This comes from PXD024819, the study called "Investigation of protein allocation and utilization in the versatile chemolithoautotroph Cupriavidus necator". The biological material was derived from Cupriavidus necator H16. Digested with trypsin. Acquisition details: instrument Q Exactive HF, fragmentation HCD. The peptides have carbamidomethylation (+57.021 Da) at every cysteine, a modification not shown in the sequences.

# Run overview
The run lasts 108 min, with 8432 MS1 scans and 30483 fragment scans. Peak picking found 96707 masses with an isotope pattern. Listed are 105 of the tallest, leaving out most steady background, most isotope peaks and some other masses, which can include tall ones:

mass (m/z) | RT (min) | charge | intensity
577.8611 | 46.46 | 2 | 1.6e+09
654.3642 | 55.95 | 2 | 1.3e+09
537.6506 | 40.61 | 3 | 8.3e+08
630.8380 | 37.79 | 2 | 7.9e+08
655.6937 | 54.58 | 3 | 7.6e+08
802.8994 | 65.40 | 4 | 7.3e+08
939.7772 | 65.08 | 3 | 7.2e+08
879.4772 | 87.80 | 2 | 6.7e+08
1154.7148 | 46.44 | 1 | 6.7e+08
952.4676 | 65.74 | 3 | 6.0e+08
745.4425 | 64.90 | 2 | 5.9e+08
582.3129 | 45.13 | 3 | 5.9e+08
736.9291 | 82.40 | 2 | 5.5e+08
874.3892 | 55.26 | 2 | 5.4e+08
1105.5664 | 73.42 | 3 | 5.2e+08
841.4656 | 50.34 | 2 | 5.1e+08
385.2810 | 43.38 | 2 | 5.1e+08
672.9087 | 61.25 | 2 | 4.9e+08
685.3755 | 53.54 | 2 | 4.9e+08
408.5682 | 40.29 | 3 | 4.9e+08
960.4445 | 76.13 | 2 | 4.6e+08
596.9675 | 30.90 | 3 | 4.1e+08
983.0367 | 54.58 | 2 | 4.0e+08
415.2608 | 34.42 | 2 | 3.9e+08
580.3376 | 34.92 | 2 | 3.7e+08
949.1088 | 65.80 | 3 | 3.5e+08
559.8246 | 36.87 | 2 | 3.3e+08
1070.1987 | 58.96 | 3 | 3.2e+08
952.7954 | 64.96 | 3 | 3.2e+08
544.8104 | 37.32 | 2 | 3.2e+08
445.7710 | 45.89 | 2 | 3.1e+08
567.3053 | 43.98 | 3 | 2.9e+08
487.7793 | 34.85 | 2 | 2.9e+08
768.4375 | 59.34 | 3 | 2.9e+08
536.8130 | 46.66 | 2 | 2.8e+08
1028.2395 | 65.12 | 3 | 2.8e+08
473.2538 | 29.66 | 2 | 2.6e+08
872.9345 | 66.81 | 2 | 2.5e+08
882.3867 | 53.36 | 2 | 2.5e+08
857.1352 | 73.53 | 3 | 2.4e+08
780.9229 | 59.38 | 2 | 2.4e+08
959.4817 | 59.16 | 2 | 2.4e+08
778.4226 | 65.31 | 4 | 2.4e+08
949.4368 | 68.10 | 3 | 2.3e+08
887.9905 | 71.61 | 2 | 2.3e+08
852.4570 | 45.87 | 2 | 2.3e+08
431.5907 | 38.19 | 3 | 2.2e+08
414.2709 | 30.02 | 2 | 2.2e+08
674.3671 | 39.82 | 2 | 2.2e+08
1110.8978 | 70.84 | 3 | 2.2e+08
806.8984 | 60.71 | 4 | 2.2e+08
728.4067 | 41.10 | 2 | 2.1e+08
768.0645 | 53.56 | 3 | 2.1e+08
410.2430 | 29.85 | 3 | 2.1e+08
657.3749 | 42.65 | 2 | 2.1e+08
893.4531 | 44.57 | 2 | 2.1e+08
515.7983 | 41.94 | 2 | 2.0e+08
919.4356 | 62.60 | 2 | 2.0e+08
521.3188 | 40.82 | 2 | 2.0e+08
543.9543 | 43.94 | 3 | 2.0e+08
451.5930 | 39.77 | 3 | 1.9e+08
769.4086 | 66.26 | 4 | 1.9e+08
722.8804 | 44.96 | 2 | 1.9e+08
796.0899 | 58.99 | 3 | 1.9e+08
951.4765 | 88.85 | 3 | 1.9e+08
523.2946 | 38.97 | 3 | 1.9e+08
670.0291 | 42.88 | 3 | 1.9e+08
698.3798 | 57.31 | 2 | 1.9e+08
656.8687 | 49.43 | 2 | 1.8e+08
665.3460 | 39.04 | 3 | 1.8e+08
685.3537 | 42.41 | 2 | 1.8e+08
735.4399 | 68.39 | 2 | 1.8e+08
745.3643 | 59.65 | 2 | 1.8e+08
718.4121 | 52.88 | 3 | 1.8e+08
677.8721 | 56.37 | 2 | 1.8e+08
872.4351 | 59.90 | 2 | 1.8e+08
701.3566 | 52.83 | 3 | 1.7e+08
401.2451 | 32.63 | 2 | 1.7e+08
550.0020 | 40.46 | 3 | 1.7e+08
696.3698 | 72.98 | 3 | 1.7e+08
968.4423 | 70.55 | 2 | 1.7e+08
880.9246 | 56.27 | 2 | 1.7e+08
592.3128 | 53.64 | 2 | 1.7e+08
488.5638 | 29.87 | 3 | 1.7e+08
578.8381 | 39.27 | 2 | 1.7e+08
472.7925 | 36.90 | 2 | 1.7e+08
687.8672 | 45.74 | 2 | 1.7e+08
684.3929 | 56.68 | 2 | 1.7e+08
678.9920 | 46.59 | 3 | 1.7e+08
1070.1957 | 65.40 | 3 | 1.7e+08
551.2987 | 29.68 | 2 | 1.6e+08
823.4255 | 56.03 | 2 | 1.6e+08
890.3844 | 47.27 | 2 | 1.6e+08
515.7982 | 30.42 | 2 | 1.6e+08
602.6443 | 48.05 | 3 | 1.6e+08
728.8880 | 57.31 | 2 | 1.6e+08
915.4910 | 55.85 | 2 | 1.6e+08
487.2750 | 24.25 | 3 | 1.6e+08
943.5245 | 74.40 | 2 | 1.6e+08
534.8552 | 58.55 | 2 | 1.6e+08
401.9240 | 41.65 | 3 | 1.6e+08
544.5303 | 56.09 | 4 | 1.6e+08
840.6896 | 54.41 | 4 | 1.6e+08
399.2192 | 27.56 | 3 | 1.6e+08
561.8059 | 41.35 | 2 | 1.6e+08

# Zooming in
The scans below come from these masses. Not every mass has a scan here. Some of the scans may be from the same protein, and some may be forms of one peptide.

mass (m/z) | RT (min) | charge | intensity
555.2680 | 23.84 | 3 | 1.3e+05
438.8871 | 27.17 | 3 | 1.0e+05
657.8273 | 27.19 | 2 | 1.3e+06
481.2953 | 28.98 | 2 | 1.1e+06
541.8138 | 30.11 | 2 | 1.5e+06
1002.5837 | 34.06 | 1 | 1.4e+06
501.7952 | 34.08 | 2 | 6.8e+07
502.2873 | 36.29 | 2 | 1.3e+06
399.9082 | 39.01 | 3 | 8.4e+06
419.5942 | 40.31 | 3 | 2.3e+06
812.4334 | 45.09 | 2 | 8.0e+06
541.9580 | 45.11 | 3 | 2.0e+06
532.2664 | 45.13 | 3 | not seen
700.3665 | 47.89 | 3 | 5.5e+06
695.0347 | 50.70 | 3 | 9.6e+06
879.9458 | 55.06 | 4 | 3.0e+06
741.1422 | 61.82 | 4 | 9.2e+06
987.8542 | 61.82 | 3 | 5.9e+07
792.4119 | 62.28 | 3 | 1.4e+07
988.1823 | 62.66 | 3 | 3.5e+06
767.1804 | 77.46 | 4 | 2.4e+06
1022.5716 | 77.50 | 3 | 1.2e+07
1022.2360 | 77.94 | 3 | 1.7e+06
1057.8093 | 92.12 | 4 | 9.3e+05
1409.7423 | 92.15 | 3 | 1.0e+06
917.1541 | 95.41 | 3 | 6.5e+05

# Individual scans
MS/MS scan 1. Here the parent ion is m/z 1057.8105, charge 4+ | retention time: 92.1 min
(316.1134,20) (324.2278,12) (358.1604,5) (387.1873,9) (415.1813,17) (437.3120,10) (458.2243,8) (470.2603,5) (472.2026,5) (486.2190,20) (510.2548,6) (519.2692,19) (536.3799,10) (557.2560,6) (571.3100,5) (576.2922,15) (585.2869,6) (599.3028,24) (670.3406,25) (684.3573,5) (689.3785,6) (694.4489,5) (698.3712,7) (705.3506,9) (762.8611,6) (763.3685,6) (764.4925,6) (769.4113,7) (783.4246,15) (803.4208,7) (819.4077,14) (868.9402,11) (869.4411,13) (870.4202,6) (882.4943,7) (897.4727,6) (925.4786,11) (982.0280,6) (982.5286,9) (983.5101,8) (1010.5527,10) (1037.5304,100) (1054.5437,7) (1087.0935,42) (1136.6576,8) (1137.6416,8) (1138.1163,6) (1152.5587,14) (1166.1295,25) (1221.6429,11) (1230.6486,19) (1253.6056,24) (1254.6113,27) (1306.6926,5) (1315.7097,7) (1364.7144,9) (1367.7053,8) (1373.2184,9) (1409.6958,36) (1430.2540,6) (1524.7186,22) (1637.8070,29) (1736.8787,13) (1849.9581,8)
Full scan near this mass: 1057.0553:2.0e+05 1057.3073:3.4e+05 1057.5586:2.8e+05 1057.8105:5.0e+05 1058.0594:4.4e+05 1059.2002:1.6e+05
Matched peaks: 519.27 [y4], 576.29 [y5], 689.38 [y6], 803.42 [y7], 1037.53 [y9], 1152.56 [y10], 1253.61 [y11], 1409.70 [y13], 705.35 [y13^2], 1524.72 [y14], 762.86 [y14^2], 1637.81 [y15], 819.41 [y15^2], 1736.88 [y16], 868.94 [y16^2], 1849.96 [y17], 925.48 [y17^2], 982.03 [y18^2], 1087.09 [y20^2], 1166.13 [y22^2], 1230.65 [y23^2], 1315.71 [y25^2], 1373.22 [y26^2], 316.11 [b3], 415.18 [b4], 486.22 [b5], 599.30 [b6], 670.34 [b7], 783.42 [b8], 897.47 [b9], 1010.55 [b10], 1254.61 [b12], 1367.71 [b13], 1221.64 [y23-H2O^2], 1306.69 [y25-H2O^2], 1364.71 [y26-NH3^2], 387.19 [a4], 458.22 [a5], 571.31 [a6], 324.23 [PLL internal], 358.16 [LDE internal], 437.31 [PLLL internal], 472.20 [NLDE internal], 536.38 [PLLLV internal], 763.37 [y14^2 13C], 869.44 [y16^2 13C], 982.53 [y18^2 13C]
Peptide: AEDVALALNLDELLDGIEGTPLLLVLDGVTDPHNLGACLR picked at isotope +3
ID confidence: 99%
Protein: 23S rRNA (guanosine-2'-O-)-methyltransferase RlmB (spoU, Q0K977)

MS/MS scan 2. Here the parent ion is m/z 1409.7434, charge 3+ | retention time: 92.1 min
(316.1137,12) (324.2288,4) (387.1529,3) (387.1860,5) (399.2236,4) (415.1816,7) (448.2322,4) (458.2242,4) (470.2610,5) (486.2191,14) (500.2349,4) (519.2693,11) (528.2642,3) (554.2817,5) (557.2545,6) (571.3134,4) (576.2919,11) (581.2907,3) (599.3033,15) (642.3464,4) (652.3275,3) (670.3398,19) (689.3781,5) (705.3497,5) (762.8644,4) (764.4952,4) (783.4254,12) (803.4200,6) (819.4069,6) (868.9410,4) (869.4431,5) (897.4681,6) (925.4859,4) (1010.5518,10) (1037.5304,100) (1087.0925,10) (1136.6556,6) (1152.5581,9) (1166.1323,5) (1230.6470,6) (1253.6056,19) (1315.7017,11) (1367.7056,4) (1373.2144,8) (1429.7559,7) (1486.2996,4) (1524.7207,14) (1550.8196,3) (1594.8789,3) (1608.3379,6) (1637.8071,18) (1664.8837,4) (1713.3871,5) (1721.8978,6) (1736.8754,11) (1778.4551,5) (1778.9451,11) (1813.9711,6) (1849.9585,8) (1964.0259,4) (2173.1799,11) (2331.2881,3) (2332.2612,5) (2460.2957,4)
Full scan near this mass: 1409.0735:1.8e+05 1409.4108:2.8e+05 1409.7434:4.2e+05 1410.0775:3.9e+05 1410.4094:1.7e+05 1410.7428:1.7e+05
Matched peaks: 448.23 [y3], 519.27 [y4], 576.29 [y5], 689.38 [y6], 803.42 [y7], 1037.53 [y9], 1152.56 [y10], 1253.61 [y11], 705.35 [y13^2], 1524.72 [y14], 762.86 [y14^2], 1637.81 [y15], 819.41 [y15^2], 1736.88 [y16], 868.94 [y16^2], 1849.96 [y17], 925.49 [y17^2], 2173.18 [y20], 1087.09 [y20^2], 1166.13 [y22^2], 2460.30 [y23], 1230.65 [y23^2], 1315.70 [y25^2], 1373.21 [y26^2], 1429.76 [y27^2], 1486.30 [y28^2], 1550.82 [y29^2], 1608.34 [y30^2], 1664.88 [y31^2], 1721.90 [y32^2], 1778.46 [y33^2], 1813.97 [y34^2], 316.11 [b3], 415.18 [b4], 486.22 [b5], 599.30 [b6], 670.34 [b7], 783.43 [b8], 897.47 [b9], 1010.55 [b10], 1367.71 [b13], 1713.39 [y32-NH3^2], 581.29 [b6-H2O], 652.33 [b7-H2O], 387.19 [a4], 458.22 [a5], 642.35 [a7], 324.23 [PLL internal], 399.22 [DVAL internal], 869.44 [y16^2 13C], 1778.95 [y33^2 13C]
Peptide: AEDVALALNLDELLDGIEGTPLLLVLDGVTDPHNLGACLR picked at isotope +2
ID confidence: 99%
Protein: 23S rRNA (guanosine-2'-O-)-methyltransferase RlmB (spoU, Q0K977)

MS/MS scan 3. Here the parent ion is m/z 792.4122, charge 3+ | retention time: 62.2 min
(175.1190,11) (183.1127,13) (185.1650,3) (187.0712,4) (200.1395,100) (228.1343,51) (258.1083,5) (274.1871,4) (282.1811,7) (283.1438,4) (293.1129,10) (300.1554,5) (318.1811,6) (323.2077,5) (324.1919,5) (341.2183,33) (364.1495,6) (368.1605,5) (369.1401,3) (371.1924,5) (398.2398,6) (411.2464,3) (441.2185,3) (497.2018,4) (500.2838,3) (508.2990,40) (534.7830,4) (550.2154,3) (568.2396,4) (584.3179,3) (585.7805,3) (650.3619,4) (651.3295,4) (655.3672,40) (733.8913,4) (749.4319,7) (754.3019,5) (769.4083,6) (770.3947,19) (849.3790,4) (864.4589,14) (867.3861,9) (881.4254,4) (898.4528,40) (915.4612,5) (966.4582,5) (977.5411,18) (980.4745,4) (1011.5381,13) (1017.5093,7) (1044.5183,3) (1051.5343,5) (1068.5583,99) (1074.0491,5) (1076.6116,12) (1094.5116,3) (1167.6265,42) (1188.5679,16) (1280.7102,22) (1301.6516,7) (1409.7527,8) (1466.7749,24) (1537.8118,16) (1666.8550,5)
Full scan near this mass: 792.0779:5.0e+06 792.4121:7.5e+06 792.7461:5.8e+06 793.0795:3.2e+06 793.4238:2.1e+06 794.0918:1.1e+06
Matched peaks: 175.12 [y1], 274.19 [y2], 411.25 [y3], 508.30 [y4], 655.37 [y5], 770.39 [y6], 898.45 [y7], 1011.54 [y8], 1068.56 [y9], 534.78 [y9^2], 1167.63 [y10], 584.32 [y10^2], 1280.71 [y11], 1409.75 [y12], 1466.77 [y13], 733.89 [y13^2], 1537.81 [y14], 769.41 [y14^2], 1666.86 [y15], 915.46 [y16^2], 1017.51 [y18^2], 1074.05 [y19^2], 228.13 [b2], 341.22 [b3], 398.24 [b4], 1094.51 [b10], 881.43 [y7-NH3], 441.22 [y7-NH3^2], 1051.53 [y9-NH3], 980.47 [y17-NH3^2], 323.21 [b3-H2O], 324.19 [b3-NH3], 200.14 [a2], 187.07 [GE internal], 258.11 [EAG internal], 293.11 [YE internal], 300.16 [GEL internal], 318.18 [LGF internal], 364.15 [YEA internal], 368.16 [GFY internal], 371.19 [AGEL internal], 497.20 [GFYE internal]
Peptide: NLLGFYEAGELVGIQDFPHVR picked at isotope +1
ID confidence: 99%
Protein: Glutathione S-transferase (H16_B0571, Q0K3Q6)

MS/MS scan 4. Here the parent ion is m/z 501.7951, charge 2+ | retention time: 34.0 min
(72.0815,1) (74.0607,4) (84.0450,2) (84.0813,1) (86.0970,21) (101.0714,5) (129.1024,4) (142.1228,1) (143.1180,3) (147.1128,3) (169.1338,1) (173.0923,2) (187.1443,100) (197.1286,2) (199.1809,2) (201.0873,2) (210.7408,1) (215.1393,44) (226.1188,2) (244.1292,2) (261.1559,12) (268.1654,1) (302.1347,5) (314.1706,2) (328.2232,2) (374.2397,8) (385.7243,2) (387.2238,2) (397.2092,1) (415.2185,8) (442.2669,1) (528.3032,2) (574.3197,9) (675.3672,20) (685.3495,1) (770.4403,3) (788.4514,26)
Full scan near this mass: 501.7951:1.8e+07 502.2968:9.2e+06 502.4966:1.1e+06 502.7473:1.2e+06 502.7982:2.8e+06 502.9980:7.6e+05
Matched peaks: 147.11 [y1], 261.16 [y2], 374.24 [y3], 574.32 [y5], 675.37 [y6], 788.45 [y7], 215.14 [b2], 328.22 [b3], 129.10 [y1-H2O], 244.13 [y2-NH3], 770.44 [y7-H2O], 385.72 [y7-H2O^2], 442.27 [y8-H2O^2], 197.13 [b2-H2O], 74.06 [a1], 187.14 [a2], 173.09 [TA internal], 201.09 [AE internal], 302.13 [TAE internal], 314.17 [AEI internal], 415.22 [LTAE internal], 84.05 [imm E-H2O], 84.08 [imm K-NH3], 86.10 [imm L/I]
Peptide: TLLTAEINK
ID confidence: 99%
Protein: Probable extra-cytoplasmic solute receptor (H16_A0198, Q0KF71)

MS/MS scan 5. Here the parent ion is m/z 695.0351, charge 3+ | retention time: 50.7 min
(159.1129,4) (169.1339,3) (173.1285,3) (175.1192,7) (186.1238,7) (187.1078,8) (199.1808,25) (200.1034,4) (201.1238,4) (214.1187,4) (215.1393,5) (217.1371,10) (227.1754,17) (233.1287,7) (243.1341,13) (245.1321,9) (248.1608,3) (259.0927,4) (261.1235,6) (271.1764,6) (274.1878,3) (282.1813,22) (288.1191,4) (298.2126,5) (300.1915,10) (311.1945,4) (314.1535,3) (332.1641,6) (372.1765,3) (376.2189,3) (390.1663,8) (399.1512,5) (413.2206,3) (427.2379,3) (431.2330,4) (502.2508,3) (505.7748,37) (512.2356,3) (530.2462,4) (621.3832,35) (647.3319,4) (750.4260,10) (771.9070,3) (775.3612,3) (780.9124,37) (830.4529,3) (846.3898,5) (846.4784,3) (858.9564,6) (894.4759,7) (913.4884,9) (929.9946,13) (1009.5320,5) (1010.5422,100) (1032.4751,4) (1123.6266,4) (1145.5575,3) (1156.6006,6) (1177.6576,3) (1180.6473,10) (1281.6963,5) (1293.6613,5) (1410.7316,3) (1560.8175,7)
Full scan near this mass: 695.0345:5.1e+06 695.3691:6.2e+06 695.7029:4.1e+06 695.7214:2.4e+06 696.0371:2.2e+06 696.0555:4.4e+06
Matched peaks: 175.12 [y1], 274.19 [y2], 621.38 [y5], 311.19 [y5^2], 750.43 [y6], 913.49 [y7], 1010.54 [y8], 505.77 [y8^2], 1123.63 [y9], 1180.65 [y10], 1281.70 [y11], 1410.73 [y12], 187.11 [b2], 300.19 [b3], 431.23 [b4], 282.18 [b3-H2O], 413.22 [b4-H2O], 159.11 [a2], 173.13 [SI-CO internal], 201.12 [SI internal], 217.14 [IM-CO internal], 233.13 [PY-CO internal], 245.13 [IM internal], 259.09 [EE internal], 261.12 [PY internal], 288.12 [ETG internal], 314.15 [SIM-H2O internal], 332.16 [SIM internal], 372.18 [LEE internal], 390.17 [PYE internal]
Peptide: VSIMLEETGLPYEPHLVR
ID confidence: 99%
Protein: Glutathione S-transferase (H16_B0571, Q0K3Q6)
Likely also present: IELWALDEENR, charge 2, m/z 694.35; its peaks: 243.13 [b2], 775.36 [y6], 846.39 [y7], 1032.48 [y8], 1145.56 [y9]

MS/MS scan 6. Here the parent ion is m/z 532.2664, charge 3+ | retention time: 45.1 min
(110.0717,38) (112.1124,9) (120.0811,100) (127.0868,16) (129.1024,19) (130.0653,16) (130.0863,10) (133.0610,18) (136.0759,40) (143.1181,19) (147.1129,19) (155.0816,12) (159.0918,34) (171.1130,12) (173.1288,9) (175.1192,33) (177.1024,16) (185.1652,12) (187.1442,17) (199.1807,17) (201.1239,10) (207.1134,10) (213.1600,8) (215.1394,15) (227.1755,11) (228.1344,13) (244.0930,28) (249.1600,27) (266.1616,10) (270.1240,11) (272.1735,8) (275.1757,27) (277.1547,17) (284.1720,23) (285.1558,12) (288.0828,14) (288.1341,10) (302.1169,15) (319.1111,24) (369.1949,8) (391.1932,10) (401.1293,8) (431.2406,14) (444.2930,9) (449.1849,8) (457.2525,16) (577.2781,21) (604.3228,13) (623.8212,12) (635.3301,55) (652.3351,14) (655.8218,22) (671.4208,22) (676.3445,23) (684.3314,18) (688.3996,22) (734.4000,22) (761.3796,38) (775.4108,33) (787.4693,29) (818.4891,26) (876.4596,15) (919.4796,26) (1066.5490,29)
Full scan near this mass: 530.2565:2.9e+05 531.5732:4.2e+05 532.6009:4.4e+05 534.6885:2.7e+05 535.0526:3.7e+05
Matched peaks: 147.11 [y1], 284.17 [y2], 431.24 [y3], 635.33 [y5], 734.40 [y6], 919.48 [y8], 1066.55 [y9], 655.82 [y11^2], 684.33 [y12^2], 228.13 [b3], 285.16 [b4], 129.10 [y1-H2O], 130.09 [y1-NH3], 266.16 [y2-H2O], 623.82 [y11-CH4SO^2], 652.34 [y12-CH4SO^2], 302.12 [GPM[+15.9949] internal], 449.18 [GPM[+15.9949]F internal], 110.07 [imm H], 120.08 [imm F]
Peptide: GGIGPM[+15.9949]FGQVGFFHK
ID confidence: 99%
Protein: Glutathione S-transferase (H16_B0571, Q0K3Q6)

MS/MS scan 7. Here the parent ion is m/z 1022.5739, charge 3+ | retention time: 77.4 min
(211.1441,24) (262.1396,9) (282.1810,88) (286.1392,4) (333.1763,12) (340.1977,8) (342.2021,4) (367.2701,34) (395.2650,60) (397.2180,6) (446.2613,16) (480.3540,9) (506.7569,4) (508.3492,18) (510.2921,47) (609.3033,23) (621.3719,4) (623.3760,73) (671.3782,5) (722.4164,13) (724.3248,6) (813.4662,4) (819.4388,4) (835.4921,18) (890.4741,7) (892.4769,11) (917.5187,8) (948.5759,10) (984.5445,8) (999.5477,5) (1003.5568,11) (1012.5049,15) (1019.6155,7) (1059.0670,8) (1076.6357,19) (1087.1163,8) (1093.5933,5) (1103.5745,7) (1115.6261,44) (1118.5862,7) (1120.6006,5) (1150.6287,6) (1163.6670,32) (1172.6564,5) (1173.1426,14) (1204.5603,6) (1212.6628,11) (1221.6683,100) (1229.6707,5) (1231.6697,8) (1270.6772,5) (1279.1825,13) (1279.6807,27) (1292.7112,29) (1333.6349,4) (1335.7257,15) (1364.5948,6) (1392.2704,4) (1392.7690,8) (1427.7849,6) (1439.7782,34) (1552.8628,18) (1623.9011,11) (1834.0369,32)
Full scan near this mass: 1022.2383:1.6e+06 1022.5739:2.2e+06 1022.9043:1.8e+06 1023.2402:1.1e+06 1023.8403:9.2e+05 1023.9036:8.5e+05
Matched peaks: 262.14 [y2], 333.18 [y3], 446.26 [y4], 835.49 [y7], 948.58 [y8], 1019.62 [y9], 1076.64 [y10], 1163.67 [y11], 1292.71 [y12], 1439.78 [y13], 1552.86 [y14], 1623.90 [y15], 1834.04 [y17], 917.52 [y17^2], 1087.12 [y21^2], 1173.14 [y23^2], 1221.67 [y24^2], 1279.18 [y25^2], 1335.73 [y26^2], 1392.27 [y27^2], 1427.78 [y28^2], 984.54 [y29^3], 211.14 [b2], 282.18 [b3], 395.27 [b4], 508.35 [b5], 623.38 [b6], 892.48 [b9], 1103.57 [b12], 1231.67 [b13], 813.47 [b17^2], 1059.07 [b22^2], 1212.66 [y24-H2O^2], 1270.68 [y25-NH3^2], 367.27 [a4], 480.35 [a5], 340.20 [PGGK internal], 342.20 [ILD internal], 510.29 [PAILD internal], 671.38 [PLALFE internal], 1279.68 [y25^2 13C], 1392.77 [y27^2 13C]
Peptide: IPAILDPN[+0.9840]GPGGKPLALFESGAILLYLADK picked at isotope +1
ID confidence: 90%
Protein: Glutathione S-transferase (H16_B0571, Q0K3Q6)

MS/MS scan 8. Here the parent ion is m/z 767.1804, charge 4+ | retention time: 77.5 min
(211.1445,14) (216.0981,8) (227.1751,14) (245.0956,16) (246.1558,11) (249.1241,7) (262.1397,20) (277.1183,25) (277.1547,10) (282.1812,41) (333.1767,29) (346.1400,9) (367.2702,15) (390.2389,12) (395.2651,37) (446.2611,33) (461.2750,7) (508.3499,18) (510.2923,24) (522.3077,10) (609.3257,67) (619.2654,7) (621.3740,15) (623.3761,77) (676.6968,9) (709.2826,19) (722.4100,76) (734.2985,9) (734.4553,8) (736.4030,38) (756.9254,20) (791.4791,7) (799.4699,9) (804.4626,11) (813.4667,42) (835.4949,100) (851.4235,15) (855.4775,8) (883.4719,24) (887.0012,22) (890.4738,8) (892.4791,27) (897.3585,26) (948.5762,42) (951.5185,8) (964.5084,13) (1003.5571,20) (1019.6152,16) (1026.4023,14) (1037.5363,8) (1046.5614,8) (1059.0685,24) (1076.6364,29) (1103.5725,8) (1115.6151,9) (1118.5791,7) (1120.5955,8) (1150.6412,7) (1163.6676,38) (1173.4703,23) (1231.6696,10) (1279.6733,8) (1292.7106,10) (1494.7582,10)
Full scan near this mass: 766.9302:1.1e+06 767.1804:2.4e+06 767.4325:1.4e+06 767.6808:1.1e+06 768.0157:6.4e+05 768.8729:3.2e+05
Matched peaks: 262.14 [y2], 333.18 [y3], 446.26 [y4], 609.33 [y5], 722.41 [y6], 835.49 [y7], 948.58 [y8], 1019.62 [y9], 1076.64 [y10], 1163.67 [y11], 1292.71 [y12], 211.14 [b2], 282.18 [b3], 395.27 [b4], 508.35 [b5], 623.38 [b6], 892.48 [b9], 1046.56 [b11], 1103.57 [b12], 1231.67 [b13], 756.93 [b16^2], 813.47 [b17^2], 887.00 [b18^2], 951.52 [b19^2], 1059.07 [b22^2], 1115.62 [b23^2], 804.46 [b17-H2O^2], 367.27 [a4], 216.10 [SGA internal], 227.18 [IL internal], 249.12 [FE-CO internal], 277.12 [FE internal], 277.15 [LY internal], 390.24 [LLY internal], 461.28 [LYLA internal], 510.29 [PAILD internal]
Peptide: IPAILDPN[+0.9840]GPGGKPLALFESGAILLYLADK picked at isotope +1
ID confidence: 90%
Protein: Glutathione S-transferase (H16_B0571, Q0K3Q6)

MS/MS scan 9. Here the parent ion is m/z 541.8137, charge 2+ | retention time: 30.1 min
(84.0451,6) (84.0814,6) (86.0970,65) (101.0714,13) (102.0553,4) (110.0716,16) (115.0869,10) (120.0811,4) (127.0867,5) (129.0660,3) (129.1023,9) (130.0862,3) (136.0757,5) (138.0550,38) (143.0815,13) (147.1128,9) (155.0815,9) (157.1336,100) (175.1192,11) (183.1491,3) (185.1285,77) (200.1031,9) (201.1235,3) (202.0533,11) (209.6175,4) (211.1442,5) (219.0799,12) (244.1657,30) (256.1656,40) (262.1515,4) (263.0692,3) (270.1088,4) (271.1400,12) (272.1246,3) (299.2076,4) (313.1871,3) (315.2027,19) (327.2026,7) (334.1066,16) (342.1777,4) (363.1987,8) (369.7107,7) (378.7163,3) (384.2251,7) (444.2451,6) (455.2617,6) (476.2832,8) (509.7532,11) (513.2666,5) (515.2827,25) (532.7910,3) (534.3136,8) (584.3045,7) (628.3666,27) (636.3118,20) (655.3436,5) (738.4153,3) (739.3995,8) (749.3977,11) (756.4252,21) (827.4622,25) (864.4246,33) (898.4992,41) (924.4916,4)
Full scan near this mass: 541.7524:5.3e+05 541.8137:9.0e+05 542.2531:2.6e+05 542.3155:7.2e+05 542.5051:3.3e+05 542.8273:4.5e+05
Matched peaks: 147.11 [y1], 244.17 [y2], 315.20 [y3], 444.25 [y4], 515.28 [y5], 628.37 [y6], 756.43 [y7], 378.72 [y7^2], 827.46 [y8], 898.50 [y9], 185.13 [b2], 256.17 [b3], 327.20 [b4], 455.26 [b5], 129.10 [y1-H2O], 130.09 [y1-NH3], 738.42 [y7-H2O], 739.40 [y7-NH3], 369.71 [y7-H2O^2], 157.13 [a2], 299.21 [a4], 115.09 [AA-CO internal], 143.08 [AA internal], 200.10 [AQ internal], 271.14 [AAQ internal], 272.12 [AEA internal], 313.19 [AQI internal], 384.23 [LAAQ internal], 84.05 [imm E-H2O], 84.08 [imm K-NH3], 86.10 [imm L/I], 101.07 [imm Q], 102.06 [imm E]
Peptide: ALAAQIAEAPK
ID confidence: 99%
Protein: Lipoprotein (H16_A0412, Q0KEK9)

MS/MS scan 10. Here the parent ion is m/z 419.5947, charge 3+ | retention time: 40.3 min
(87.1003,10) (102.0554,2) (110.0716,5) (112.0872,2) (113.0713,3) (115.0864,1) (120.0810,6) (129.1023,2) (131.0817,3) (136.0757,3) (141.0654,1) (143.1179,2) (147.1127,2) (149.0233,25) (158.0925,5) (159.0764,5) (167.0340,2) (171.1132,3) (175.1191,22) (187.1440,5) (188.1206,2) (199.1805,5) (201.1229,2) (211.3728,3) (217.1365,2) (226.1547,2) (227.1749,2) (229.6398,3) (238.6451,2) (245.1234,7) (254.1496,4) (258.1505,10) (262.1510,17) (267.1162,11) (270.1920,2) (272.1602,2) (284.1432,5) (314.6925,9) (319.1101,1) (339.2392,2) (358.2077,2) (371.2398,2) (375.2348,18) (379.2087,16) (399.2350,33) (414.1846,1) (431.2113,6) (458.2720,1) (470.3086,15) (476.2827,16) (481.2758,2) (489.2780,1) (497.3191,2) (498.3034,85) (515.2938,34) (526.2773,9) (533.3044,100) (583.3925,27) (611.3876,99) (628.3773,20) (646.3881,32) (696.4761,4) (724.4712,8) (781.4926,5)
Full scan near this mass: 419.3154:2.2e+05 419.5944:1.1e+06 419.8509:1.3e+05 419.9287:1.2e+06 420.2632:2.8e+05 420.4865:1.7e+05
Matched peaks: 175.12 [y1], 262.15 [y2], 375.23 [y3], 188.12 [y3^2], 476.28 [y4], 238.65 [y4^2], 533.30 [y5], 646.39 [y6], 270.19 [b2], 399.24 [b3], 498.30 [b4], 611.39 [b5], 724.47 [b6], 781.49 [b7], 158.09 [y1-NH3], 245.12 [y2-NH3], 358.21 [y3-NH3], 458.27 [y4-H2O], 229.64 [y4-H2O^2], 515.29 [y5-H2O], 258.15 [y5-H2O^2], 628.38 [y6-H2O], 314.69 [y6-H2O^2], 481.28 [b4-NH3], 371.24 [a3], 470.31 [a4], 583.39 [a5], 696.48 [a6], 131.08 [GT-CO internal], 141.07 [GT-H2O internal], 143.12 [LG-CO internal], 159.08 [GT internal], 171.11 [LG internal], 199.18 [LL-CO internal], 201.12 [IS internal], 227.17 [LL internal], 254.15 [LGT-H2O internal], 272.16 [LGT internal], 102.06 [imm E], 112.09 [imm R-NH3]
Peptide: RIEVLLGTISR
ID confidence: 50%
Competing matches: RLEVLLGTISR - 50%
The I/L forms fit the peaks equally well.
Protein: Cupin domain-containing protein (H16_B0990, Q0K2J3)

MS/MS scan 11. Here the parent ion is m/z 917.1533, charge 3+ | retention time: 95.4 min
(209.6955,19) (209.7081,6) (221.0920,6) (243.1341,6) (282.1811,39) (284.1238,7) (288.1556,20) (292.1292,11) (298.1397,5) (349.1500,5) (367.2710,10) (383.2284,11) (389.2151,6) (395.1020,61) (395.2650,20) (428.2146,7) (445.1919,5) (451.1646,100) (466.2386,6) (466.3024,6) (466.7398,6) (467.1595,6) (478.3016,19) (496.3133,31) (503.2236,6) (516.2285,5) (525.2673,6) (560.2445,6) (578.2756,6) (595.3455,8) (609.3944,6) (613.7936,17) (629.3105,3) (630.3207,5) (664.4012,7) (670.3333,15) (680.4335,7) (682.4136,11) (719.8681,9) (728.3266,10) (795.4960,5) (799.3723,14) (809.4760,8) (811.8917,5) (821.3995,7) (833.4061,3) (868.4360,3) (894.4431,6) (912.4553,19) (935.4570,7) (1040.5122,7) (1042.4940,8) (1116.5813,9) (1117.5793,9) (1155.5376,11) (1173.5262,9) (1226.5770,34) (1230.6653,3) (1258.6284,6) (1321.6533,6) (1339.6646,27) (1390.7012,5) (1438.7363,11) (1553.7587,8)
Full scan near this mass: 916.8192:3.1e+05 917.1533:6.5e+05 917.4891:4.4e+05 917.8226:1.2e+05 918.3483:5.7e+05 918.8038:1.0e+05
Matched peaks: none
Peptide: unassigned

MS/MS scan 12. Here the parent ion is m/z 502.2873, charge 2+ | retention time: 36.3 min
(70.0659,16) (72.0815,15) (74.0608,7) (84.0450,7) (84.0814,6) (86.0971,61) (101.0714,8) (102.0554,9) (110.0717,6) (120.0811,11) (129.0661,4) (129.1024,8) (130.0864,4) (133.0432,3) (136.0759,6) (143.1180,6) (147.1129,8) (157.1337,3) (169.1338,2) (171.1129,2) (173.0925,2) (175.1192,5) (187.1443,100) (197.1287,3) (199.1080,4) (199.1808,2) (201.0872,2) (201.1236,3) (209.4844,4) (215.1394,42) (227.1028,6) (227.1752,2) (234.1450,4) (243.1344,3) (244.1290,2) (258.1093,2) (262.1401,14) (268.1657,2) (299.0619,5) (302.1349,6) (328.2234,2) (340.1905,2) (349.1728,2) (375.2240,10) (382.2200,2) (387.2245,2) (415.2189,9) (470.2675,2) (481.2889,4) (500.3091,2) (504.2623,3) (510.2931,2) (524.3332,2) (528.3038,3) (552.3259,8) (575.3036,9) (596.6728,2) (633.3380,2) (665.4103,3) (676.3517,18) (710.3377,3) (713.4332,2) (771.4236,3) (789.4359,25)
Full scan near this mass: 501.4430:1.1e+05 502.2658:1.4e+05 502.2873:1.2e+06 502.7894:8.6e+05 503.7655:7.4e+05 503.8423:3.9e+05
Against scan 4, the neutral mass is about 0.98 Da heavier. The peaks in common include that scan's b2, b3 and y1. Moved by the same mass: that scan's y2 to 262.14, y3 to 375.22, y5 to 575.30, y6 to 676.35, y7 to 789.44.
Matched peaks: 147.11 [y1], 262.14 [y2], 375.22 [y3], 504.26 [y4], 575.30 [y5], 676.35 [y6], 789.44 [y7], 215.14 [b2], 328.22 [b3], 500.31 [b5], 129.10 [y1-H2O], 130.09 [y1-NH3], 244.13 [y2-H2O], 771.42 [y7-H2O], 197.13 [b2-H2O], 74.06 [a1], 187.14 [a2], 173.09 [TA internal], 199.18 [LL-CO internal], 201.09 [AE internal], 227.18 [LL internal], 243.13 [EI internal], 302.13 [TAE internal], 415.22 [LTAE internal], 84.05 [imm E-H2O], 84.08 [imm K-NH3], 86.10 [imm L/I], 102.06 [imm E]
Peptide: TLLTAEIN[+0.9840]K
ID confidence: 99%
Protein: Probable extra-cytoplasmic solute receptor (H16_A0198, Q0KF71)

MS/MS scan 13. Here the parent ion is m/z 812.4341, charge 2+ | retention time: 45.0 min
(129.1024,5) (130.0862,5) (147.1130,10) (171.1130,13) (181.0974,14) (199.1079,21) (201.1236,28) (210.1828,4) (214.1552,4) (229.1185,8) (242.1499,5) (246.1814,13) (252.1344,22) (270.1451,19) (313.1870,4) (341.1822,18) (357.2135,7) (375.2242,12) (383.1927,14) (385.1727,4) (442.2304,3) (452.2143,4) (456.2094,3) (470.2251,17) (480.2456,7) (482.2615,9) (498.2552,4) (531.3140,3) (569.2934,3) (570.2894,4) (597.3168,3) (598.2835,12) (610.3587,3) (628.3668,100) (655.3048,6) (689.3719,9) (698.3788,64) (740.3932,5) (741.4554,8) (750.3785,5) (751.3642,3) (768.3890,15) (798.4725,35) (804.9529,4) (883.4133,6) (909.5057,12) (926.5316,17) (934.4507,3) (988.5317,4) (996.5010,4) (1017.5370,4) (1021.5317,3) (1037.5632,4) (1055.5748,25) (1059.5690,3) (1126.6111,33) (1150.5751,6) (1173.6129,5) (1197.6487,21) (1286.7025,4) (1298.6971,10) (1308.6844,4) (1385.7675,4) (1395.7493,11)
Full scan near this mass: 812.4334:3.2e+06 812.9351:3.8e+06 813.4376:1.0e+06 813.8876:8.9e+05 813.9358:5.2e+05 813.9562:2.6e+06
Matched peaks: 147.11 [y1], 246.18 [y2], 375.22 [y3], 531.31 [y5], 628.37 [y6], 741.46 [y7], 798.47 [y8], 926.53 [y9], 1055.57 [y10], 1126.61 [y11], 1197.65 [y12], 1298.70 [y13], 1395.75 [y14], 698.38 [y14^2], 229.12 [b2], 498.26 [b5], 569.29 [b6], 883.41 [b9], 996.50 [b10], 1150.58 [b12], 129.10 [y1-H2O], 130.09 [y1-NH3], 357.21 [y3-H2O], 610.36 [y6-H2O], 909.51 [y9-NH3], 1037.56 [y10-H2O], 689.37 [y14-H2O^2], 480.25 [b5-H2O], 201.12 [a2], 171.11 [GL internal], 181.10 [PT-H2O internal], 199.11 [PT internal], 252.13 [PTA-H2O internal], 270.15 [PTA internal], 341.18 [PTAA internal], 383.19 [PGVE internal], 470.23 [PTAAE internal], 482.26 [PGVEV internal], 598.28 [PTAAEQ internal]
Peptide: DIPTAAEQGLPGVEVK
ID confidence: 99%
Protein: Probable extra-cytoplasmic solute receptor (H16_A0198, Q0KF71)

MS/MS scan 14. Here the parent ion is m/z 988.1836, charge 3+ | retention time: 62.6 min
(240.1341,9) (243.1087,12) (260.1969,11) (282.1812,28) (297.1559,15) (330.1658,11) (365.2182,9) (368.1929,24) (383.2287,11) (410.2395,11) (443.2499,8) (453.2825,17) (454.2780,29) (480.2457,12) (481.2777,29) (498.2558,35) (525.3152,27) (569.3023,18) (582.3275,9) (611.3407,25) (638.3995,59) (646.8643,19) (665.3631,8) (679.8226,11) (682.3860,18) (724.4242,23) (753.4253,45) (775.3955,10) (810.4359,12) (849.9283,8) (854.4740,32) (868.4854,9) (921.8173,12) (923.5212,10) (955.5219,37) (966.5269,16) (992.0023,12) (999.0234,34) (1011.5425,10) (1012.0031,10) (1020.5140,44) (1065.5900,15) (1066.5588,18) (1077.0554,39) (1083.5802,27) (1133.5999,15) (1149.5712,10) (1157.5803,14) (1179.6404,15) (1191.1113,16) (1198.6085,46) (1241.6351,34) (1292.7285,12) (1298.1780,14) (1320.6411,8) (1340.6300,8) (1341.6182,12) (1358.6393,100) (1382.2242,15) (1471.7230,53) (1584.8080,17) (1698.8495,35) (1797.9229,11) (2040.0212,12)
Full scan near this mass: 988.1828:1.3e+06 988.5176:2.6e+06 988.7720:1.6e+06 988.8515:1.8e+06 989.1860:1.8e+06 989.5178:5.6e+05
Matched peaks: 260.20 [y2], 454.28 [y4], 525.32 [y5], 638.40 [y6], 753.43 [y7], 854.47 [y8], 955.52 [y9], 1083.58 [y10], 1198.61 [y11], 1358.64 [y12], 679.82 [y12^2], 1471.72 [y13], 1584.81 [y14], 1698.85 [y15], 849.93 [y15^2], 1797.92 [y16], 992.00 [y18^2], 2040.02 [y19], 1020.51 [y19^2], 1077.06 [y20^2], 1133.60 [y21^2], 1191.11 [y22^2], 1241.64 [y23^2], 1298.18 [y24^2], 1382.22 [y26^2], 921.82 [y26^3], 297.16 [b4], 368.19 [b5], 481.28 [b6], 582.33 [b7], 810.44 [b9], 923.52 [b10], 1066.56 [y10-NH3], 1340.63 [y12-H2O], 1341.62 [y12-NH3], 1012.00 [y19-NH3^2], 453.28 [a6], 240.13 [AAP internal], 243.11 [GGQ internal], 282.18 [PAL internal], 330.17 [LTD internal], 383.23 [PALT internal], 443.25 [LTDI internal], 498.26 [PALTD internal], 611.34 [PALTDI internal]
Peptide: GAAPALTDILGGQVNLLCDQTTN[+0.9840]LAGHLK
ID confidence: 99%
Protein: Probable extra-cytoplasmic solute receptor (H16_A0198, Q0KF71)

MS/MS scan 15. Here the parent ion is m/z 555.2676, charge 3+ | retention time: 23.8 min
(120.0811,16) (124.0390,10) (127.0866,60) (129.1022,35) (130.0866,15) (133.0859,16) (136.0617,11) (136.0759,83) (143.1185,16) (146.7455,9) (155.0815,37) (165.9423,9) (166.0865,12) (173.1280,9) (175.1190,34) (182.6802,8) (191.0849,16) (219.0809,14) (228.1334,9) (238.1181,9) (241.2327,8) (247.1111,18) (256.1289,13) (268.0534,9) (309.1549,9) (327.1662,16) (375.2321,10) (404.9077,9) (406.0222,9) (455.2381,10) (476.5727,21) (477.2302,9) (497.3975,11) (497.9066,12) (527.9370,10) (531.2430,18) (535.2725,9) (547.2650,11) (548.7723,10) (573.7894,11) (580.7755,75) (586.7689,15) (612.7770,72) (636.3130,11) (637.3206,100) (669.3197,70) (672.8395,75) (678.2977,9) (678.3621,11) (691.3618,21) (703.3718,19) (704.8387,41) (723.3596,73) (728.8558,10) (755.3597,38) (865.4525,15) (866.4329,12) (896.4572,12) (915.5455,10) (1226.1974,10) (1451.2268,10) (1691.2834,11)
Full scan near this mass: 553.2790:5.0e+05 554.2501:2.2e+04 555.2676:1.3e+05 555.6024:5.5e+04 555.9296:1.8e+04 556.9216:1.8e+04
Matched peaks: 175.12 [y1], 535.27 [y4], 612.78 [y11^2], 669.32 [y12^2], 704.84 [y13^2], 755.36 [y14^2], 155.08 [b2], 256.13 [b3], 327.17 [b4], 580.78 [y11-CH4SO^2], 637.32 [y12-CH4SO^2], 672.84 [y13-CH4SO^2], 723.36 [y14-CH4SO^2], 238.12 [b3-H2O], 309.15 [b4-H2O], 127.09 [a2], 228.13 [a3]
Peptide: GPTAIVM[+15.9949]GAEGEGM[+15.9949]RR
ID confidence: 90%
Protein: 23S rRNA (guanosine-2'-O-)-methyltransferase RlmB (spoU, Q0K977)

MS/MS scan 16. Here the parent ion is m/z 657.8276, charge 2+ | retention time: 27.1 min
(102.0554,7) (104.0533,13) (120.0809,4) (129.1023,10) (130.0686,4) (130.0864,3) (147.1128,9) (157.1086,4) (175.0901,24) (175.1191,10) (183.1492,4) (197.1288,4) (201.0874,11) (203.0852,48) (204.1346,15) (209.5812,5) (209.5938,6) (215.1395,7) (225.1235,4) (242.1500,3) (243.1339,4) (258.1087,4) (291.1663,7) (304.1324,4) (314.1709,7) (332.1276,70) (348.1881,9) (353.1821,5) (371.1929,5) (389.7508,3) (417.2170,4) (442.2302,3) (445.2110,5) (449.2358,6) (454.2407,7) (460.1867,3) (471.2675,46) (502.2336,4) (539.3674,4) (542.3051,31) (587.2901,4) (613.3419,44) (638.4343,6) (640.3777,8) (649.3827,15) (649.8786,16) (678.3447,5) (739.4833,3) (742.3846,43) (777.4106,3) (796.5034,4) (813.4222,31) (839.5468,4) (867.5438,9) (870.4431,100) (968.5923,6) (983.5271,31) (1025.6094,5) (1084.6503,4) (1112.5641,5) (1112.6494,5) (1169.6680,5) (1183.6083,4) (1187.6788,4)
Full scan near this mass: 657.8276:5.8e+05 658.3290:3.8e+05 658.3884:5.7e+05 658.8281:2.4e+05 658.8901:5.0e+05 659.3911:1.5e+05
Matched peaks: 175.12 [y1], 471.27 [y4], 542.31 [y5], 613.34 [y6], 742.38 [y7], 813.42 [y8], 870.44 [y9], 983.53 [y10], 1112.56 [y11], 1183.61 [y12], 203.09 [b2], 332.13 [b3], 445.21 [b4], 502.23 [b5], 157.11 [y1-H2O], 454.24 [y4-NH3], 175.09 [a2], 304.13 [a3], 417.22 [a4], 201.09 [AE internal], 215.14 [EL-CO internal], 225.12 [EL-H2O internal], 242.15 [LGA internal], 243.13 [EL internal], 258.11 [GAE internal], 314.17 [AEL internal], 371.19 [AELG internal], 102.06 [imm E], 104.05 [imm M]
Peptide: MAELGAEAAPAQR
ID confidence: 99%
Protein: Probable extra-cytoplasmic solute receptor (H16_A0198, Q0KF71)
Likely also present: RGLVIVTGATGSGK, charge 2, m/z 658.39; its peaks: 147.11 [y1], 204.13 [y2], 291.17 [y3], 348.19 [y4], 449.24 [y5], 539.37 [b5], 638.43 [b6], 678.34 [y8], 739.48 [b7], 777.41 [y9], 796.50 [b8], 867.54 [b9], 968.59 [b10], 1025.61 [b11], 1112.65 [b12], 1169.67 [b13]

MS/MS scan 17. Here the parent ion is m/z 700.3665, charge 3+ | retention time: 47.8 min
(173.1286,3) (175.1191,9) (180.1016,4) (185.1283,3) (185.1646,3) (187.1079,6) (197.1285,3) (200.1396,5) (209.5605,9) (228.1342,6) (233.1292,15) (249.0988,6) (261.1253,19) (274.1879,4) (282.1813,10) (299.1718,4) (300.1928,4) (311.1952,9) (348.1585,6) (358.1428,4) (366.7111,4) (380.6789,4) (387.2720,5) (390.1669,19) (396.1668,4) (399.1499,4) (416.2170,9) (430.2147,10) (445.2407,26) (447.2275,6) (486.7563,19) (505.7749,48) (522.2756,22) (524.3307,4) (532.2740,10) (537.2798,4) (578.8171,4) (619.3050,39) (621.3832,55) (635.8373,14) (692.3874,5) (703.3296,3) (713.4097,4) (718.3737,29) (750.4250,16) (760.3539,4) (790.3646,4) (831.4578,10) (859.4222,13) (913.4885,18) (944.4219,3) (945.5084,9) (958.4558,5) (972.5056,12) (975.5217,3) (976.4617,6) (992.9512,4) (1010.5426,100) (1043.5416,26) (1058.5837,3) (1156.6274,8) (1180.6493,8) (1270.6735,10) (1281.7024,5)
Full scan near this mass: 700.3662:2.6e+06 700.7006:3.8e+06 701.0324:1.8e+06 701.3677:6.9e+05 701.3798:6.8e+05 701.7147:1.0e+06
Against scan 5, the neutral mass is about 15.99 Da heavier. Shared peaks include scan 5's y5, y5^2, y6, y7, y8, y8^2, y10 and y11. Moved by the same mass: that scan's b4 to 447.23.
Matched peaks: 175.12 [y1], 274.19 [y2], 387.27 [y3], 524.33 [y4], 621.38 [y5], 311.20 [y5^2], 750.43 [y6], 913.49 [y7], 1010.54 [y8], 505.77 [y8^2], 1180.65 [y10], 1281.70 [y11], 187.11 [b2], 300.19 [b3], 447.23 [b4], 976.46 [b9], 366.71 [y6-H2O^2], 282.18 [b3-H2O], 958.46 [b9-H2O], 261.13 [IM[+15.9949] internal], 348.16 [SIM[+15.9949] internal], 390.17 [M[+15.9949]LE internal]
Peptide: VSIM[+15.9949]LEETGLPYEPHLVR
ID confidence: 99%
Protein: Glutathione S-transferase (H16_B0571, Q0K3Q6)

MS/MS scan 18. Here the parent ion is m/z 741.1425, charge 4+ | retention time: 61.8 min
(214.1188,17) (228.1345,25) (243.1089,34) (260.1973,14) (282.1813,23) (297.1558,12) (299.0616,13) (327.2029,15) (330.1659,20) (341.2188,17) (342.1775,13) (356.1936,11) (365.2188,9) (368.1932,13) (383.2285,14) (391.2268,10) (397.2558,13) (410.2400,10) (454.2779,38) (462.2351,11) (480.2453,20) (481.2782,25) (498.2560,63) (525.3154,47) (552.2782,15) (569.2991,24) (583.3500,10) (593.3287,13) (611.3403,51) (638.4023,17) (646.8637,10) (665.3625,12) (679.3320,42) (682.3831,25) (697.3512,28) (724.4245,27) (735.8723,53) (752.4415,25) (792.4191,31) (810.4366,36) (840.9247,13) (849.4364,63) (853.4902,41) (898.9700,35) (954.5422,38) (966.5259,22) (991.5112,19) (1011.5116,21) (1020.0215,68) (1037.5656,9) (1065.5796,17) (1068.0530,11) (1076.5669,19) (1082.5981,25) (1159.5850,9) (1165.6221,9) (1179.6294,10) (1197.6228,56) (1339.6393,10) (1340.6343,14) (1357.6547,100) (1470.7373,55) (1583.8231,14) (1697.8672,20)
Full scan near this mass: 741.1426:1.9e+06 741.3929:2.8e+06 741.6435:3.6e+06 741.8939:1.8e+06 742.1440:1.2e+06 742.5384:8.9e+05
Compared with scan 14, the neutral mass is about 0.99 Da lighter. Shared peaks include that scan's b4, b5, b6, b9, y2, y4, y5 and y6. Shifted by that mass: that scan's y7 to 752.44, y8 to 853.49, y9 to 954.54, y10 to 1082.60, y11 to 1197.62.
Matched peaks: 260.20 [y2], 397.26 [y3], 454.28 [y4], 525.32 [y5], 638.40 [y6], 752.44 [y7], 853.49 [y8], 954.54 [y9], 1082.60 [y10], 1197.62 [y11], 1357.65 [y12], 679.33 [y12^2], 1470.74 [y13], 735.87 [y13^2], 1583.82 [y14], 792.42 [y14^2], 1697.87 [y15], 849.44 [y15^2], 898.97 [y16^2], 991.51 [y18^2], 1020.02 [y19^2], 1076.57 [y20^2], 297.16 [b4], 368.19 [b5], 481.28 [b6], 697.35 [b8], 810.44 [b9], 1037.57 [b12], 1165.62 [b13], 1065.58 [y10-NH3], 1339.64 [y12-H2O], 1340.63 [y12-NH3], 840.92 [y15-NH3^2], 1011.51 [y19-NH3^2], 1068.05 [y20-NH3^2], 214.12 [VN internal], 228.13 [QV internal], 243.11 [GGQ internal], 282.18 [PAL internal], 327.20 [VNL internal], 330.17 [LTD internal], 341.22 [NLL internal], 342.18 [QVN internal], 356.19 [LGGQ internal], 383.23 [PALT internal], 498.26 [PALTD internal], 611.34 [PALTDI internal]
Peptide: GAAPALTDILGGQVNLLCDQTTNLAGHLK
ID confidence: 99%
Protein: Probable extra-cytoplasmic solute receptor (H16_A0198, Q0KF71)

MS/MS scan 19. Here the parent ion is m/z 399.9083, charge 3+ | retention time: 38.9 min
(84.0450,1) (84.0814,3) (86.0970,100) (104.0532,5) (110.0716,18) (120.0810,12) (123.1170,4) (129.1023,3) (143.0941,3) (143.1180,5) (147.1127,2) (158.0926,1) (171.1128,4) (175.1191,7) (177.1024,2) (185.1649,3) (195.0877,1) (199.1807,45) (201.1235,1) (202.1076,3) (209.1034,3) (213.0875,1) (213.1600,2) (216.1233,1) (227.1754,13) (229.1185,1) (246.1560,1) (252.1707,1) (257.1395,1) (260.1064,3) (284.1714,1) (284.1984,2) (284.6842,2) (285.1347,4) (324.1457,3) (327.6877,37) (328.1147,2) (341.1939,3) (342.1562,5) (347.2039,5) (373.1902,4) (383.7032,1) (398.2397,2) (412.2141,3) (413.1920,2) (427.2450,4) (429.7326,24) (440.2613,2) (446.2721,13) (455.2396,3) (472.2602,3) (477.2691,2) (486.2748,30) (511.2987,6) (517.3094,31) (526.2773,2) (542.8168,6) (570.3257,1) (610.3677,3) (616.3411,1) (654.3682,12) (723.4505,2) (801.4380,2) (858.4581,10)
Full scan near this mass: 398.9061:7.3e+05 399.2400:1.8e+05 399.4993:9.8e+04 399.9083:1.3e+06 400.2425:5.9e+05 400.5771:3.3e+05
Matched peaks: 175.12 [y1], 246.16 [y2], 347.20 [y3], 446.27 [y4], 517.31 [y5], 654.37 [y6], 327.69 [y6^2], 801.44 [y7], 858.46 [y8], 429.73 [y8^2], 486.27 [y9^2], 542.82 [y10^2], 227.18 [b2], 158.09 [y1-NH3], 477.27 [y9-H2O^2], 199.18 [a2], 143.12 [IG-CO internal], 171.11 [IG internal], 201.12 [VT internal], 209.10 [HA internal], 257.14 [FH-CO internal], 284.20 [LIG internal], 285.13 [FH internal], 342.16 [GFH internal], 413.19 [GFHA internal], 455.24 [IGFH internal], 86.10 [imm L/I], 110.07 [imm H], 120.08 [imm F]
Peptide: LLIGFHAVTAR
ID confidence: 99%
Protein: 23S rRNA (guanosine-2'-O-)-methyltransferase RlmB (spoU, Q0K977)

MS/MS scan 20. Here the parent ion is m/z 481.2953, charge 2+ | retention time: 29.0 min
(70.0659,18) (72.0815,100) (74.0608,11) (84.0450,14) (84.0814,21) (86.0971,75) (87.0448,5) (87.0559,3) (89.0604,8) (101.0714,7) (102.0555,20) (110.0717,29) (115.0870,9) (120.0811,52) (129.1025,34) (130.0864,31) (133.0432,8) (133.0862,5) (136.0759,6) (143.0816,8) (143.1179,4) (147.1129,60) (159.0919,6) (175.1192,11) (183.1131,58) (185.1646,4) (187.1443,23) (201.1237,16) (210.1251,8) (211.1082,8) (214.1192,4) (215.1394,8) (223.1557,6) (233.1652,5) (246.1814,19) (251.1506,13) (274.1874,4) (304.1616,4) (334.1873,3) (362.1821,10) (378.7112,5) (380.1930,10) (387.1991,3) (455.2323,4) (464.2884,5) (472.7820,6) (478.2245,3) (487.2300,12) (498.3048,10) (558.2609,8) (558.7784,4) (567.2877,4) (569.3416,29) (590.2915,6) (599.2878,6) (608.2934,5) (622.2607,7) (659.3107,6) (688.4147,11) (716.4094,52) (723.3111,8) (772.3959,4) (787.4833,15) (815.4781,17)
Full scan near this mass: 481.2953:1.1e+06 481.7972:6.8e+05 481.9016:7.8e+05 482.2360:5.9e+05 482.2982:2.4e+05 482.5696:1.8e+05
Matched peaks: 147.11 [y1], 246.18 [y2], 464.29 [y4], 498.30 [b4], 569.34 [b5], 716.41 [b6], 815.48 [b7], 129.10 [y1-H2O], 130.09 [y1-NH3], 688.41 [a6], 787.48 [a7], 472.78 [p-NH3^2], 72.08 [imm V], 84.05 [imm E-H2O], 84.08 [imm K-NH3], 86.10 [imm L/I], 102.06 [imm E], 120.08 [imm F]
Peptide: RVLEAFVK
ID confidence: 98%
Protein: Glutathione S-transferase (H16_B0571, Q0K3Q6)

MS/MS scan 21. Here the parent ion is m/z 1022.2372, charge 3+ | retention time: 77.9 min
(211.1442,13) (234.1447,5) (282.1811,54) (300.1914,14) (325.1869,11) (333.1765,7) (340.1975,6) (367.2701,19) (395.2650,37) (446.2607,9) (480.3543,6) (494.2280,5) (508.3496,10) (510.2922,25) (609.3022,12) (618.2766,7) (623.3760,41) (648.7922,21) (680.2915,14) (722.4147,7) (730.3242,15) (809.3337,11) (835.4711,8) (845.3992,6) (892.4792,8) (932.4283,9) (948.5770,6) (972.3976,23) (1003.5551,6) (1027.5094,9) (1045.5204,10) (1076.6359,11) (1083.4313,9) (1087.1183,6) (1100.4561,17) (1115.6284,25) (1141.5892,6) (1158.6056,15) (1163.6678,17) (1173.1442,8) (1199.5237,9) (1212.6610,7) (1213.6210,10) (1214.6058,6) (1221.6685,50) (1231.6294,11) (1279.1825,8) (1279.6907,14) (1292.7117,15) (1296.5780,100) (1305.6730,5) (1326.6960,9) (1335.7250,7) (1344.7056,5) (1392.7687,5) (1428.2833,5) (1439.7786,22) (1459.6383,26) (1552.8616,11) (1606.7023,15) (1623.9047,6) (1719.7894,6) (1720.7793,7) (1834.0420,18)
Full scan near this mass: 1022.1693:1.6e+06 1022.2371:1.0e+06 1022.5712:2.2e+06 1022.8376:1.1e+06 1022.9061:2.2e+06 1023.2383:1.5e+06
Matched peaks: 333.18 [y3], 446.26 [y4], 722.41 [y6], 948.58 [y8], 1076.64 [y10], 1163.67 [y11], 1292.71 [y12], 1439.78 [y13], 1552.86 [y14], 1623.90 [y15], 1834.04 [y17], 1087.12 [y21^2], 1173.14 [y23^2], 1221.67 [y24^2], 1279.18 [y25^2], 1335.73 [y26^2], 211.14 [b2], 282.18 [b3], 395.27 [b4], 508.35 [b5], 623.38 [b6], 892.48 [b9], 1212.66 [y24-H2O^2], 367.27 [a4], 480.35 [a5], 340.20 [PGGK internal], 510.29 [PAILD internal], 1279.69 [y25^2 13C]
Peptide: IPAILDPN[+0.9840]GPGGKPLALFESGAILLYLADK
ID confidence: 99%
Protein: Glutathione S-transferase (H16_B0571, Q0K3Q6)

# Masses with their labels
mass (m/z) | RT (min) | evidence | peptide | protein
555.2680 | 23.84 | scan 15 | GPTAIVM[+15.9949]GAEGEGM[+15.9949]RR | spoU
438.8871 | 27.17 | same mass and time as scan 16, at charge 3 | MAELGAEAAPAQR | Probable extra-cytoplasmic solute receptor (Q0KF71)
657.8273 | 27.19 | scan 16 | MAELGAEAAPAQR | Probable extra-cytoplasmic solute receptor (Q0KF71)
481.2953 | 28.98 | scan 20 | RVLEAFVK | Glutathione S-transferase (Q0K3Q6)
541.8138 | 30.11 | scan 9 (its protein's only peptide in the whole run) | ALAAQIAEAPK | Lipoprotein (Q0KEK9) (rests on one peptide)
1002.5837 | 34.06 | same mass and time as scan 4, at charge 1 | TLLTAEINK | Probable extra-cytoplasmic solute receptor (Q0KF71)
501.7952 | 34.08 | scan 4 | TLLTAEINK | Probable extra-cytoplasmic solute receptor (Q0KF71)
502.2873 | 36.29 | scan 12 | TLLTAEIN[+0.9840]K | Probable extra-cytoplasmic solute receptor (Q0KF71)
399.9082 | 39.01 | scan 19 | LLIGFHAVTAR | spoU
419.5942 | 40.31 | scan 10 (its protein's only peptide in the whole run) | RIEVLLGTISR (I or L uncertain) | Cupin domain-containing protein (Q0K2J3) (rests on one peptide)
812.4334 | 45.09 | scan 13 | DIPTAAEQGLPGVEVK | Probable extra-cytoplasmic solute receptor (Q0KF71)
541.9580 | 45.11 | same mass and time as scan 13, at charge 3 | DIPTAAEQGLPGVEVK | Probable extra-cytoplasmic solute receptor (Q0KF71)
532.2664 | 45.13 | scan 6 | GGIGPM[+15.9949]FGQVGFFHK | Glutathione S-transferase (Q0K3Q6)
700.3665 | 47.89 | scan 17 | VSIM[+15.9949]LEETGLPYEPHLVR | Glutathione S-transferase (Q0K3Q6)
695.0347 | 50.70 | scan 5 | VSIMLEETGLPYEPHLVR | Glutathione S-transferase (Q0K3Q6)
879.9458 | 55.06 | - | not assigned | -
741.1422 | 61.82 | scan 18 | GAAPALTDILGGQVNLLCDQTTNLAGHLK | Probable extra-cytoplasmic solute receptor (Q0KF71)
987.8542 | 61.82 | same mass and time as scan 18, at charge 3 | GAAPALTDILGGQVNLLCDQTTNLAGHLK | Probable extra-cytoplasmic solute receptor (Q0KF71)
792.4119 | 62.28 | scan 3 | NLLGFYEAGELVGIQDFPHVR picked at isotope +1 | Glutathione S-transferase (Q0K3Q6)
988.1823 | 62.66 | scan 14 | GAAPALTDILGGQVNLLCDQTTN[+0.9840]LAGHLK | Probable extra-cytoplasmic solute receptor (Q0KF71)
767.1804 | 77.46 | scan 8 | IPAILDPN[+0.9840]GPGGKPLALFESGAILLYLADK picked at isotope +1 | Glutathione S-transferase (Q0K3Q6)
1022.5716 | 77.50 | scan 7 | IPAILDPN[+0.9840]GPGGKPLALFESGAILLYLADK picked at isotope +1 | Glutathione S-transferase (Q0K3Q6)
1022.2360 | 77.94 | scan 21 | IPAILDPN[+0.9840]GPGGKPLALFESGAILLYLADK | Glutathione S-transferase (Q0K3Q6)
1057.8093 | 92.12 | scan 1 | AEDVALALNLDELLDGIEGTPLLLVLDGVTDPHNLGACLR picked at isotope +3 | spoU
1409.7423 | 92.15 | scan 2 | AEDVALALNLDELLDGIEGTPLLLVLDGVTDPHNLGACLR picked at isotope +2 | spoU
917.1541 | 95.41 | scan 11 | not assigned | -

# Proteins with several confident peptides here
- Scans 1, 2, 15 and 19: 3 peptides of 23S rRNA (guanosine-2'-O-)-methyltransferase RlmB (spoU, Q0K977). These scans cover residues 6-16, 76-115 and 190-205 of its 247 residues.
- Scans 3, 5, 6, 7, 8, 17, 20 and 21: 5 peptides of Glutathione S-transferase (H16_B0571, Q0K3Q6). These scans cover residues 34-51, 71-100, 124-138 and 192-220 of its 234 residues.
- Scans 4, 12, 13, 14, 16 and 18: 4 peptides of Probable extra-cytoplasmic solute receptor (H16_A0198, Q0KF71). These scans cover residues 188-216, 236-251, 287-299 and 307-315 of its 328 residues.